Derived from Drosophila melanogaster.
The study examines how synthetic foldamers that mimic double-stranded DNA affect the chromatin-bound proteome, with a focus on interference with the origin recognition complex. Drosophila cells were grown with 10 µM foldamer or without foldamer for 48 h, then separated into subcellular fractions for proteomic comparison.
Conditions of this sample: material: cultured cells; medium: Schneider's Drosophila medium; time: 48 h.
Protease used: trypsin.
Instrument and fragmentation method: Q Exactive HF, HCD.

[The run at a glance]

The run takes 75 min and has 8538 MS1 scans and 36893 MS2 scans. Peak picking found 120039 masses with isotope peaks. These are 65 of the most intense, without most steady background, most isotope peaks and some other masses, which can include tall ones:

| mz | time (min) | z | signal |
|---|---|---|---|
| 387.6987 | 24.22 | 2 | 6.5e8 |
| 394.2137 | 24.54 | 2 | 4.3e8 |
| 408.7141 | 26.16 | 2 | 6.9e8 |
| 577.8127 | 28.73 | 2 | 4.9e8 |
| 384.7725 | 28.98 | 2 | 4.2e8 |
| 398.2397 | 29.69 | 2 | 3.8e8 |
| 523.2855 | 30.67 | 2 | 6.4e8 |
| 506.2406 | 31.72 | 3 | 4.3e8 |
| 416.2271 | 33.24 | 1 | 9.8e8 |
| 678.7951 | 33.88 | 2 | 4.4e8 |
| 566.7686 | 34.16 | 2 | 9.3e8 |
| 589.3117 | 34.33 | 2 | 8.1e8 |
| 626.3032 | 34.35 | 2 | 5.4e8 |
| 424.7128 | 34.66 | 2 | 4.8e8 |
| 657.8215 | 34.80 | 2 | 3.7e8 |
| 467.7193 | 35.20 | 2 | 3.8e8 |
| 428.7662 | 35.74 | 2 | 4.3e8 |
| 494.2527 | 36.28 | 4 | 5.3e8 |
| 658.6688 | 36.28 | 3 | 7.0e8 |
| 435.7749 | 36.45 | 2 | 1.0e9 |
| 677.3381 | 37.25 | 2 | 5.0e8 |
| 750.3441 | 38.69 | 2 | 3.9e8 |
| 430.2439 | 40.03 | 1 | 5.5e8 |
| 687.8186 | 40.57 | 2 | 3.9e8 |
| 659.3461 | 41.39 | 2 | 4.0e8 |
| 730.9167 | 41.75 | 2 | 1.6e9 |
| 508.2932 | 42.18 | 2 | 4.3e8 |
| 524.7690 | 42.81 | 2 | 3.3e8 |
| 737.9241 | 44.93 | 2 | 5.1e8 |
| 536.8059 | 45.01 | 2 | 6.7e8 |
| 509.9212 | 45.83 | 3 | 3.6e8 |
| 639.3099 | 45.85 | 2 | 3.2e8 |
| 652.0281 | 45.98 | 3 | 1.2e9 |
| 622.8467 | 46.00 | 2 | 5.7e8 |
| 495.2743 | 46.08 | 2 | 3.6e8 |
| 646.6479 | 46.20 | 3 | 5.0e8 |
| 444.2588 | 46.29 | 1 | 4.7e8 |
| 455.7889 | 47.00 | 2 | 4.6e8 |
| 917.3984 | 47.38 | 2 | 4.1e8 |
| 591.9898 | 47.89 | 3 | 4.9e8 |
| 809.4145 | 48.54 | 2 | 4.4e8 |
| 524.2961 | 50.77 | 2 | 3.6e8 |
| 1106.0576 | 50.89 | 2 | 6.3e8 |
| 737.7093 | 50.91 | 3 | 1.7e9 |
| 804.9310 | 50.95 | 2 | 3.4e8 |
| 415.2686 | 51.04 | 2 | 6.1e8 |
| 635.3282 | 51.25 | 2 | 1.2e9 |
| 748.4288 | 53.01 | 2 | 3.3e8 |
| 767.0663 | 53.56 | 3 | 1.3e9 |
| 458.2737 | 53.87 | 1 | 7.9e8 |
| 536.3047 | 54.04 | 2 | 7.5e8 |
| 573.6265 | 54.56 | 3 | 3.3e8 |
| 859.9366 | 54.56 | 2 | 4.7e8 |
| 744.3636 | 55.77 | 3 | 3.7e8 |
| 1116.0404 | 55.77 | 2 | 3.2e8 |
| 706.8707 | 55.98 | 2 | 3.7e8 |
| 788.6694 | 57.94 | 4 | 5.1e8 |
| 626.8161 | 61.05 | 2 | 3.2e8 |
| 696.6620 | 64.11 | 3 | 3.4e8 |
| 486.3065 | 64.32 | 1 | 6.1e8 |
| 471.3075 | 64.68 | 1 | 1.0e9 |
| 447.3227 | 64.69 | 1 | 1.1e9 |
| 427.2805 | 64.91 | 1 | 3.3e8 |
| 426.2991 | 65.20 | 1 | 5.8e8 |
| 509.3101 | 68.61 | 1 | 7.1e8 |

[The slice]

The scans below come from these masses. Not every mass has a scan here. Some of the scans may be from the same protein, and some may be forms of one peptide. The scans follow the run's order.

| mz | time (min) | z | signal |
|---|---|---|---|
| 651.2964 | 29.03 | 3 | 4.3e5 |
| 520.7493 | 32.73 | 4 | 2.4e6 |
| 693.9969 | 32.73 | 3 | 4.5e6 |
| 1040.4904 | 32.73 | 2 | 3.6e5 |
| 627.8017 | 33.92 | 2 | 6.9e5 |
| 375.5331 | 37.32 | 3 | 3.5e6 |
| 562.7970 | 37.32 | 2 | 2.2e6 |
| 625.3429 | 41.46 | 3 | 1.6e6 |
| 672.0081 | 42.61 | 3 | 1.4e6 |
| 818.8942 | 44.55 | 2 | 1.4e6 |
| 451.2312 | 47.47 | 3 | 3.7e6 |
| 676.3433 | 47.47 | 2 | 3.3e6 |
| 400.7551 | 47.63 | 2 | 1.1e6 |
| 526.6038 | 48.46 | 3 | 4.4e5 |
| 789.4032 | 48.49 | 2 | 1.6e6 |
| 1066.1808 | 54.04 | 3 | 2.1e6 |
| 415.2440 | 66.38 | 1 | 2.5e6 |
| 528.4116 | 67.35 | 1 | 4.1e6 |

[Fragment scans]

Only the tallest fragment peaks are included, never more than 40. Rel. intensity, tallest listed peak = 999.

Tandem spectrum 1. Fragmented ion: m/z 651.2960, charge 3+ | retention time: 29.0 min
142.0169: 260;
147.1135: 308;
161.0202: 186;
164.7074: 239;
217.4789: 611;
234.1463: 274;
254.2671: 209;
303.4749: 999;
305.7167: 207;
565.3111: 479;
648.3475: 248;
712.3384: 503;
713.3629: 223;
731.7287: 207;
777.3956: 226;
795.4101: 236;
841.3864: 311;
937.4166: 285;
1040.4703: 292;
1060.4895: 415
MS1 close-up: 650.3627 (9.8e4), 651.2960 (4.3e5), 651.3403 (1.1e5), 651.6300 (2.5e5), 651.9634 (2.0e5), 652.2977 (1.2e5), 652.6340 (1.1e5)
What each peak is:
  147.1135 y1
  234.1463 y2
  712.3384 y6
  841.3864 y7
  565.3111 b5
  1040.4703 b10
Top candidate: LVNHTSASDDAEAM(+15.99)M(+15.99)ISK
Conf.: good, 90%
Not ruled out: n/a
From: Cullin homolog 1 (Cul1, Q24311)

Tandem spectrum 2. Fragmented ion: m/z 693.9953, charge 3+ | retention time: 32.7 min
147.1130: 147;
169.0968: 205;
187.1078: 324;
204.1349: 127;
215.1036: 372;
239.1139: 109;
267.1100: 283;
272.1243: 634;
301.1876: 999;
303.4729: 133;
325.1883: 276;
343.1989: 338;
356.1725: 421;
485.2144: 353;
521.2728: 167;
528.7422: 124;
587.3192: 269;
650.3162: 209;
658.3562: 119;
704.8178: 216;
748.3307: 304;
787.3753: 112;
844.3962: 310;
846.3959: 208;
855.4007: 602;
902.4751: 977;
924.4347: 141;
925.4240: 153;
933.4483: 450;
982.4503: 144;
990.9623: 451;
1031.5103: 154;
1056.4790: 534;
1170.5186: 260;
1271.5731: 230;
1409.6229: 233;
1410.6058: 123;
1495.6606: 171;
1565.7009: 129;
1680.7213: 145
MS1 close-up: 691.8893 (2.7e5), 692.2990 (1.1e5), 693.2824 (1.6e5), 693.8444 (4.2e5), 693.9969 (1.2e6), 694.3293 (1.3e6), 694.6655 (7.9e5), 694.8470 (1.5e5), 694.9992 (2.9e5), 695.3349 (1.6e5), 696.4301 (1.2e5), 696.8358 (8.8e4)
What each peak is:
  147.1130 y1
  204.1349 y2
  301.1876 y3
  521.2728 y5
  650.3162 y6
  787.3753 y7
  844.3962 y8
  1056.4790 y10
  528.7422 y10++
  1170.5186 y11
  1271.5731 y12
  704.8178 y13++
  1495.6606 y14
  748.3307 y14++
  855.4007 y16++
  933.4483 y18++
  990.9623 y19++
  215.1036 b2
  272.1243 b3
  846.3959 y16-H2O++
  924.4347 y18-H2O++
  982.4503 y19-NH3++
  187.1078 a2
  239.1139 int. HT
  267.1100 int. HE
Top candidate: VDGVTLSHTNPDGHEGYPGK
Conf.: firm, 99%
Not ruled out: n/a
From: Galactose mutarotase (CG10467-RA, C5WLR2)

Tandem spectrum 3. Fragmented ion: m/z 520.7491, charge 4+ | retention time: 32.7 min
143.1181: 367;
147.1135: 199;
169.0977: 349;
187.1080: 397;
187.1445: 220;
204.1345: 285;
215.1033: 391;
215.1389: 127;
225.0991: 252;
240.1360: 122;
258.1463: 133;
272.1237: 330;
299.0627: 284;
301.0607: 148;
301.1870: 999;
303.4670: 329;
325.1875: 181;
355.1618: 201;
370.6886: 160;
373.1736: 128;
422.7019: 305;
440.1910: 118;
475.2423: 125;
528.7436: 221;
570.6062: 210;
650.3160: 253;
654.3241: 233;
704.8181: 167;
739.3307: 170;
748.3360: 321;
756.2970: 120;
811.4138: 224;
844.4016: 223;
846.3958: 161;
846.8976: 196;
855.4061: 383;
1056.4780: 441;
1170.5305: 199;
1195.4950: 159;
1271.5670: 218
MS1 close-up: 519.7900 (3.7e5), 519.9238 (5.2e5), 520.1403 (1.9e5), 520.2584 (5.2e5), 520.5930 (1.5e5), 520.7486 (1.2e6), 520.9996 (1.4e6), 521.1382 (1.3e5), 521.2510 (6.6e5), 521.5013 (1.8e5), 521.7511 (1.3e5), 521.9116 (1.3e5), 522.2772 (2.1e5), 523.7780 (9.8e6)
Same neutral mass as scan 2, in a different charge state and at about the same time. The peaks in common include scan 2's y8, y10, y10++, y11, y12, y13++, y14++ and y16++.
What each peak is:
  147.1135 y1
  204.1345 y2
  301.1870 y3
  650.3160 y6
  844.4016 y8
  422.7019 y8++
  1056.4780 y10
  528.7436 y10++
  1170.5305 y11
  1271.5670 y12
  704.8181 y13++
  748.3360 y14++
  855.4061 y16++
  570.6062 y16+++
  215.1033 b2
  272.1237 b3
  739.3307 y14-H2O++
  846.3958 y16-H2O++
  846.8976 y16-NH3++
  187.1080 a2
  187.1445 int. TL-CO
  215.1389 int. TL
  225.0991 int. SH
  240.1360 int. GVT-H2O
  258.1463 int. GVT
  373.1736 int. DGVT
  440.1910 int. SHTN
Top candidate: VDGVTLSHTNPDGHEGYPGK
Conf.: firm, 99%
Not ruled out: n/a
From: Galactose mutarotase (CG10467-RA, C5WLR2)

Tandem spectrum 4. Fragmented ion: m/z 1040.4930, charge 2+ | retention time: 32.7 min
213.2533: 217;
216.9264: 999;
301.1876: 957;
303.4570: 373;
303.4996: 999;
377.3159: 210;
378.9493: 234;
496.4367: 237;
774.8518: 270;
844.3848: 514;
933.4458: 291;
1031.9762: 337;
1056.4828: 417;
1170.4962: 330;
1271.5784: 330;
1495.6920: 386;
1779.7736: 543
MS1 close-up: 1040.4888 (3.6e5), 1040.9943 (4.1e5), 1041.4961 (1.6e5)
The same neutral mass as scan 3, at another charge and at about the same time. Recurring here: scan 3's y3, y8, y10 and y12.
What each peak is:
  301.1876 y3
  844.3848 y8
  1056.4828 y10
  1170.4962 y11
  1271.5784 y12
  933.4458 y18++
  1779.7736 b17
  1031.9762 p-NH3++
Top candidate: VDGVTLSHTNPDGHEGYPGK
Conf.: good, 90%
Not ruled out: n/a
From: Galactose mutarotase (CG10467-RA, C5WLR2)

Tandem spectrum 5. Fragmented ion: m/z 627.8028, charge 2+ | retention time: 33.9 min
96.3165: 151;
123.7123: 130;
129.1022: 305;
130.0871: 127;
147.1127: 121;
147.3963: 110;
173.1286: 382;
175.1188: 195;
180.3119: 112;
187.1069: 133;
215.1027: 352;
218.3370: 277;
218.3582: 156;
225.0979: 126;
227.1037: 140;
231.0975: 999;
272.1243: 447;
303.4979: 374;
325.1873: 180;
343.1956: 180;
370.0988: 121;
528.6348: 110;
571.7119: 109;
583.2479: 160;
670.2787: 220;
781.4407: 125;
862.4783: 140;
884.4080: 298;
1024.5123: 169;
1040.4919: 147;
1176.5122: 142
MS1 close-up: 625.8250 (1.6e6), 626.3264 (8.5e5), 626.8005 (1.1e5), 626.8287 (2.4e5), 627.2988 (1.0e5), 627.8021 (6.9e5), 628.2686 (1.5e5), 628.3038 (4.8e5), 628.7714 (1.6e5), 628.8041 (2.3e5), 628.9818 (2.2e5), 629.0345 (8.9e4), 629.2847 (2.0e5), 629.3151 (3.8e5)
Compared with scan 2, the neutral mass is about 825.37 Da lighter. Shared peaks include that scan's b2 and b3. Shifted by that mass: that scan's y14 to 670.2787 (y6 here).
What each peak is:
  231.0975 y2
  583.2479 y5
  670.2787 y6
  884.4080 y8
  1040.4919 y10
  215.1027 b2
  272.1243 b3
  1024.5123 b10
  187.1069 a2
  225.0979 int. SH
Top candidate: VDGVTLSHTNPD
Conf.: firm, 99%
Not ruled out: n/a
From: Galactose mutarotase (CG10467-RA, C5WLR2)

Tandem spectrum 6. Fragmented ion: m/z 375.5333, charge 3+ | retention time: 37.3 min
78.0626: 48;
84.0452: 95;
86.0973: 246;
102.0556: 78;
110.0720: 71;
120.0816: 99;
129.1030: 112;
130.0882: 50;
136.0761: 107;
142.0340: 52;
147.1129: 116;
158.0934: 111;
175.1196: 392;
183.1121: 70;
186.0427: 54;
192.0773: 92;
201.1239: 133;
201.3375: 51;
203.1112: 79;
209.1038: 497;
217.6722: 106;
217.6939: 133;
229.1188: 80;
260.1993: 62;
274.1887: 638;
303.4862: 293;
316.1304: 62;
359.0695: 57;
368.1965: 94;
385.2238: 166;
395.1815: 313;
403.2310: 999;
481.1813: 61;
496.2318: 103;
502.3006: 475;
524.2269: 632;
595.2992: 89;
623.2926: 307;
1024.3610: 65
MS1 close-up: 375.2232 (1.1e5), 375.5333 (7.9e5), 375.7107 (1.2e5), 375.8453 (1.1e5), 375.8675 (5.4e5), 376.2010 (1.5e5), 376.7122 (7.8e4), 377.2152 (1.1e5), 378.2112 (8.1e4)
What each peak is:
  175.1196 y1
  274.1887 y2
  403.2310 y3
  502.3006 y4
  209.1038 b2
  395.1815 b3
  524.2269 b4
  623.2926 b5
  158.0934 y1-NH3
  385.2238 y3-H2O
  496.2318 a4
  595.2992 a5
  201.1239 int. EV-CO
  229.1188 int. EV
  316.1304 int. WE
  84.0452 immonium E-H2O
  102.0556 immonium E
  110.0720 immonium H
Top candidate: AHWEVVEVR
Conf.: firm, 99%
Not ruled out: n/a
From: Galactose mutarotase (CG10467-RA, C5WLR2)

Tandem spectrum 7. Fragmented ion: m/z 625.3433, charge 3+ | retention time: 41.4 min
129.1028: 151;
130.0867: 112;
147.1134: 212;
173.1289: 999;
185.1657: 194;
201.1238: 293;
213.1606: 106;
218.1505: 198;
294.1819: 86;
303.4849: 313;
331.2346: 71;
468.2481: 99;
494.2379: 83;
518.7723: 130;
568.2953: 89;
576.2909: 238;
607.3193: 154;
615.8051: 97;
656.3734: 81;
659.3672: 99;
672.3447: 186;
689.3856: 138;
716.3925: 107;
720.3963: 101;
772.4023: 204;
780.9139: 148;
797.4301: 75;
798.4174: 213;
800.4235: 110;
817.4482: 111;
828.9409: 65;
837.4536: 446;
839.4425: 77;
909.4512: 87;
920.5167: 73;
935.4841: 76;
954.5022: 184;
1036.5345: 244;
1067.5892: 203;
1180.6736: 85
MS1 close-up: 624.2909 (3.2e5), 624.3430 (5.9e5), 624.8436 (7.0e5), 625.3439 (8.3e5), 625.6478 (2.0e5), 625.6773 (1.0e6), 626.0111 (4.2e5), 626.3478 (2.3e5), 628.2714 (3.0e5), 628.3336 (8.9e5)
What each peak is:
  147.1134 y1
  218.1505 y2
  331.2346 y3
  689.3856 y7
  817.4482 y8
  954.5022 y9
  1067.5892 y10
  1180.6736 y11
  659.3672 y12++
  716.3925 y13++
  780.9139 y14++
  837.4536 y15++
  201.1238 b2
  920.5167 b8
  772.4023 b14++
  828.9409 b15++
  129.1028 y1-H2O
  130.0867 y1-NH3
  800.4235 y8-NH3
  173.1289 a2
  494.2379 int. LENH
Top candidate: SILENHILHQGTEAIAK
Conf.: firm, 99%
Not ruled out: n/a
From: Cullin homolog 1 (Cul1, Q24311)

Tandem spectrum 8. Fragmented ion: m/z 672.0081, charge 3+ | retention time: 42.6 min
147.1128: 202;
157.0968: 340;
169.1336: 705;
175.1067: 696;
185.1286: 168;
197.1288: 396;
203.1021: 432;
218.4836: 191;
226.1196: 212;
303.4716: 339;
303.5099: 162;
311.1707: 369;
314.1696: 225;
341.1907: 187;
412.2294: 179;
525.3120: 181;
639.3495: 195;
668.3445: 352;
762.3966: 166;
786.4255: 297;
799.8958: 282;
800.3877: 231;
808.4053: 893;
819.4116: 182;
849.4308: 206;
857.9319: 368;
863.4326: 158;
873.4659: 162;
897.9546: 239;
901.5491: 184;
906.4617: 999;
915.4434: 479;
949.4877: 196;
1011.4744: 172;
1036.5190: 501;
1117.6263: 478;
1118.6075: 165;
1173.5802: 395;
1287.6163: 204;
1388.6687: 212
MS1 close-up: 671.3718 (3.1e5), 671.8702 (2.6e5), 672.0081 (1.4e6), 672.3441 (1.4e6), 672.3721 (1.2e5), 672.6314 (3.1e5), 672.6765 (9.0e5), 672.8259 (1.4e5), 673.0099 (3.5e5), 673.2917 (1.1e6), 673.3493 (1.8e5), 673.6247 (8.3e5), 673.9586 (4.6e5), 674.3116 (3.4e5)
What each peak is:
  147.1128 y1
  341.1907 y3
  412.2294 y4
  525.3120 y5
  639.3495 y6
  786.4255 y7
  949.4877 y8
  1036.5190 y9
  1173.5802 y10
  1287.6163 y11
  1388.6687 y12
  808.4053 y14++
  857.9319 y15++
  906.4617 y16++
  203.1021 b2
  799.8958 y14-NH3++
  849.4308 y15-NH3++
  897.9546 y16-NH3++
  175.1067 a2
  169.1336 int. PV-CO
  185.1286 int. LA
  197.1288 int. PV
  311.1707 int. PVN
Top candidate: TTPVNLTNHSYFNLAGHK
Conf.: firm, 99%
Not ruled out: n/a
From: Galactose mutarotase (CG10467-RA, C5WLR2)

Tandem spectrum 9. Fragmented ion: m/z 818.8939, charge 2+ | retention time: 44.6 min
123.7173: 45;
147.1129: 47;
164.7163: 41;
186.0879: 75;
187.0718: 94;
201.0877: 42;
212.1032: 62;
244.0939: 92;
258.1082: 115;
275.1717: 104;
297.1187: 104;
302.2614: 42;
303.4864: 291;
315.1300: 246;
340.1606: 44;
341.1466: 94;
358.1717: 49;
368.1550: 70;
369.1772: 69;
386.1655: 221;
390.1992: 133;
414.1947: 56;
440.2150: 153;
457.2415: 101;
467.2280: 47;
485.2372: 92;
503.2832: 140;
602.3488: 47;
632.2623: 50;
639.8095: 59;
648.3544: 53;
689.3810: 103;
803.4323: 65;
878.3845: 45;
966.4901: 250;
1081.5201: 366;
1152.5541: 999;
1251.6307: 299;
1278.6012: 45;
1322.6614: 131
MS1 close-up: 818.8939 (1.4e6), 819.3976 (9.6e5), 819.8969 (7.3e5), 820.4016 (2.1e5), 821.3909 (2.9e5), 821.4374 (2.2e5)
What each peak is:
  147.1129 y1
  275.1717 y3
  390.1992 y4
  503.2832 y5
  602.3488 y6
  689.3810 y7
  803.4323 y8
  966.4901 y9
  1081.5201 y10
  1152.5541 y11
  1251.6307 y12
  1322.6614 y13
  186.0879 b3
  315.1300 b4
  386.1655 b5
  485.2372 b6
  297.1187 b4-H2O
  368.1550 b5-H2O
  467.2280 b6-H2O
  358.1717 a5
  457.2415 a6
  187.0718 int. GE
  201.0877 int. EA
  244.0939 int. GGE
  258.1082 int. GEA
Top candidate: AGGEAVADYNSVIDGAK
Conf.: firm, 99%
Not ruled out: n/a
From: Peroxisomal multifunctional enzyme type 2 (Mfe2, Q9VXJ0)

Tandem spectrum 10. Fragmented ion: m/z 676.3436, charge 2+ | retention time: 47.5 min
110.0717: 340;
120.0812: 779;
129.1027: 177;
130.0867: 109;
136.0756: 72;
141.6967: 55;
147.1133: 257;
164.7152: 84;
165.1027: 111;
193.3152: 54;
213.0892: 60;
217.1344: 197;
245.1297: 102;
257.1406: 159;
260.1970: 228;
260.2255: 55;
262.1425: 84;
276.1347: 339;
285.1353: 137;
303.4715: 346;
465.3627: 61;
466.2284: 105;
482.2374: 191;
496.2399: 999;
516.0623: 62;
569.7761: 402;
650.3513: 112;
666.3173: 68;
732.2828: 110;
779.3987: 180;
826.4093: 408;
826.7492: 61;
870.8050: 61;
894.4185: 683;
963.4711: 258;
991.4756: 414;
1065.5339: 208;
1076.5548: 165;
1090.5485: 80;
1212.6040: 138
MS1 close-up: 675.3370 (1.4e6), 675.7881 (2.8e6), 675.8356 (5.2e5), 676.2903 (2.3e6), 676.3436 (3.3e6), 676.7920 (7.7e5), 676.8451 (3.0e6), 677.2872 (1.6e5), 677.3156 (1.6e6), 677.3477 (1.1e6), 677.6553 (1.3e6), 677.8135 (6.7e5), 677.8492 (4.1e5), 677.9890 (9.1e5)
What each peak is:
  147.1133 y1
  262.1425 y2
  466.2284 y4
  826.4093 y8
  963.4711 y9
  482.2374 y9++
  1076.5548 y10
  276.1347 b2
  1090.5485 b10
  129.1027 y1-H2O
  130.0867 y1-NH3
  110.0717 immonium H
  120.0812 immonium F
Top candidate: FQLHGGFVGFDK
Conf.: firm, 99%
Not ruled out: n/a
From: Galactose mutarotase (CG10467-RA, C5WLR2)

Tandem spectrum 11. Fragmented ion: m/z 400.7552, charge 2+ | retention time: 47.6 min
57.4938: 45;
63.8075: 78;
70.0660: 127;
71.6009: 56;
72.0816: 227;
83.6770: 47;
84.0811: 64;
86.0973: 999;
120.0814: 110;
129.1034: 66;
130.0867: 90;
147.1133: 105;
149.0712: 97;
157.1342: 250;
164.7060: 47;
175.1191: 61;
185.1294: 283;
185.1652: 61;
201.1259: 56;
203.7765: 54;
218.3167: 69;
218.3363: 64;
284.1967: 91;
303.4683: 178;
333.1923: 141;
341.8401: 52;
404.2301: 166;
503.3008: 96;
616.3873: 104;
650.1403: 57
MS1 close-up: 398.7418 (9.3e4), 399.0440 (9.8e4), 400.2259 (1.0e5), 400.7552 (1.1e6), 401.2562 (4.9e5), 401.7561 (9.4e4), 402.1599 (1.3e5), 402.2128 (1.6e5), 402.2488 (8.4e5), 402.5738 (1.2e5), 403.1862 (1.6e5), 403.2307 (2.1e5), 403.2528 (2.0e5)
What each peak is:
  147.1133 y1
  333.1923 y2
  404.2301 y3
  503.3008 y4
  616.3873 y5
  185.1294 b2
  129.1034 y1-H2O
  130.0867 y1-NH3
  157.1342 a2
  284.1967 int. ALV
  72.0816 immonium V
  84.0811 immonium K-NH3
  86.0973 immonium L/I
Top candidate: LALVAWK
Conf.: firm, 99%
Not ruled out: n/a
From: Cullin homolog 1 (Cul1, Q24311)

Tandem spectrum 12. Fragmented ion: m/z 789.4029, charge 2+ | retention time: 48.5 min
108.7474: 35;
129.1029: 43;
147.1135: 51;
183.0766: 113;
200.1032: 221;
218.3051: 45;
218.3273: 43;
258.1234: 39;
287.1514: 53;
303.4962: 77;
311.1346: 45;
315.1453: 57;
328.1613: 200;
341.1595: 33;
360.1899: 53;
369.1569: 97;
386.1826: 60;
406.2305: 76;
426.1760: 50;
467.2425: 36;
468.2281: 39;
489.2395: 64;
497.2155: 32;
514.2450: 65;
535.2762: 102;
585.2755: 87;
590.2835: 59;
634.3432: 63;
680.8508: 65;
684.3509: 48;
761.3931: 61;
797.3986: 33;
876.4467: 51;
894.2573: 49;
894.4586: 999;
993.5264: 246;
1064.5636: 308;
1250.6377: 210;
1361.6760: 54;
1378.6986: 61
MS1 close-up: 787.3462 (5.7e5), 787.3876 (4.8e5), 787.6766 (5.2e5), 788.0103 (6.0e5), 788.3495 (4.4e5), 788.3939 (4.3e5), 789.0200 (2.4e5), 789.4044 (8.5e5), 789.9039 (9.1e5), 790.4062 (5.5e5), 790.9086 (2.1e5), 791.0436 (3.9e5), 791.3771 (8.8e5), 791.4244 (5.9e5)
What each peak is:
  147.1135 y1
  406.2305 y4
  535.2762 y5
  634.3432 y6
  797.3986 y7
  894.4586 y8
  993.5264 y9
  1064.5636 y10
  1250.6377 y11
  1378.6986 y12
  200.1032 b2
  328.1613 b3
  514.2450 b4
  585.2755 b5
  684.3509 b6
  129.1029 y1-H2O
  876.4467 y8-H2O
  1361.6760 y12-NH3
  680.8508 y12-H2O++
  183.0766 b2-NH3
  311.1346 b3-NH3
  497.2155 b4-NH3
  258.1234 int. WA
  287.1514 int. QW-CO
  315.1453 int. QW
  360.1899 int. VPY
  386.1826 int. QWA
  590.2835 int. PYVET
Top candidate: AQQWAVPYVETSAK
Conf.: firm, 99%
Not ruled out: n/a
From: Ras-related protein Ral-a (Rala, P48555)

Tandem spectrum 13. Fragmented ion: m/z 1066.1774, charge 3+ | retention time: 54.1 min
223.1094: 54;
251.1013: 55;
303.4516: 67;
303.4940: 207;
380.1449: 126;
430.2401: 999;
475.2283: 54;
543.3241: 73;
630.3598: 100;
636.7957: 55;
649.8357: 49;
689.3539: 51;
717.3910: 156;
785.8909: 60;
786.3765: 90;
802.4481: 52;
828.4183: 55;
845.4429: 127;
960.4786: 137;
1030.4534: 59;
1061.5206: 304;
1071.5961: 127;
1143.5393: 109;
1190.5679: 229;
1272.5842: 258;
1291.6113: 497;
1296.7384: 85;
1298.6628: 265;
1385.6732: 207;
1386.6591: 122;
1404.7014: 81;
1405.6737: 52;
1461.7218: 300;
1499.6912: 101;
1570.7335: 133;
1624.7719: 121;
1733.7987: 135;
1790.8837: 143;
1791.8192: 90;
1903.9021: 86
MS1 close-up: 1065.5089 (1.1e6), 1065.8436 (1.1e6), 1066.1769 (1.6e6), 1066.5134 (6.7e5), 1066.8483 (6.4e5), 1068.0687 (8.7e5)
What each peak is:
  430.2401 y4
  543.3241 y5
  630.3598 y6
  717.3910 y7
  845.4429 y8
  960.4786 y9
  1061.5206 y10
  1190.5679 y11
  1291.6113 y12
  1404.7014 y13
  1461.7218 y14
  1624.7719 y15
  1030.4534 b10
  1143.5393 b11
  1272.5842 b12
  636.7957 b12++
  1385.6732 b13
  1499.6912 b14
  1570.7335 b15
  785.8909 b15++
  1733.7987 b16
  1903.9021 b18
  828.4183 y8-NH3
  1386.6591 y13-H2O
  1791.8192 y17-H2O
Top candidate: SGANGLYEHTIEINAYGITETDQSSIPTGR isolated at M+2
Conf.: good, 85%
Not ruled out: SGANGLYEHTIEIN(+0.98)AYGITETDQSSIPTGR isolated at M+1 - speculative, 10%
The 1 Da shift has two readings: isotope or deamidation.
From: Galactose mutarotase (CG10467-RA, C5WLR2)

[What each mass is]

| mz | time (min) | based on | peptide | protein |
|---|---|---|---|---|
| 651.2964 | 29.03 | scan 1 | LVNHTSASDDAEAM(+15.99)M(+15.99)ISK | Cul1 |
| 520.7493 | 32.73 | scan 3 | VDGVTLSHTNPDGHEGYPGK | Galactose mutarotase (C5WLR2) |
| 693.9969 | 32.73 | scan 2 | VDGVTLSHTNPDGHEGYPGK | Galactose mutarotase (C5WLR2) |
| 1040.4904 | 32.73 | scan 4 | VDGVTLSHTNPDGHEGYPGK | Galactose mutarotase (C5WLR2) |
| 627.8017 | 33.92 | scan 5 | VDGVTLSHTNPD | Galactose mutarotase (C5WLR2) |
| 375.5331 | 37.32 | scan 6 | AHWEVVEVR | Galactose mutarotase (C5WLR2) |
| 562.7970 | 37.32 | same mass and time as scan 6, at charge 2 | AHWEVVEVR | Galactose mutarotase (C5WLR2) |
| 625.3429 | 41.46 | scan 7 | SILENHILHQGTEAIAK | Cul1 |
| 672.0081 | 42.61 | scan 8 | TTPVNLTNHSYFNLAGHK | Galactose mutarotase (C5WLR2) |
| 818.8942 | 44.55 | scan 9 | AGGEAVADYNSVIDGAK | Mfe2 |
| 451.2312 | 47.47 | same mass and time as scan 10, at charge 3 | FQLHGGFVGFDK | Galactose mutarotase (C5WLR2) |
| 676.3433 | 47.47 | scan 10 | FQLHGGFVGFDK | Galactose mutarotase (C5WLR2) |
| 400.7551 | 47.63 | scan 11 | LALVAWK | Cul1 |
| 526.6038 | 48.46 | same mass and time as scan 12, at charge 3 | AQQWAVPYVETSAK | Rala |
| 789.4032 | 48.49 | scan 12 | AQQWAVPYVETSAK | Rala |
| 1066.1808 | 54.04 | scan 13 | SGANGLYEHTIEINAYGITETDQSSIPTGR isolated at M+2 | Galactose mutarotase (C5WLR2) |
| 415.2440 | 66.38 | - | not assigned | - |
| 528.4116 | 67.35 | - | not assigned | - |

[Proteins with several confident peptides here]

- Scans 1, 7 and 11: 3 peptides of Cullin homolog 1 (Cul1, Q24311). These scans cover residues 153-159, 337-353 and 473-490 of its 774 residues.
- Scans 2, 3, 4, 5, 6, 8, 10 and 13: 6 peptides of Galactose mutarotase (CG10467-RA, C5WLR2). These scans cover residues 118-158 and 184-231 of its 370 residues.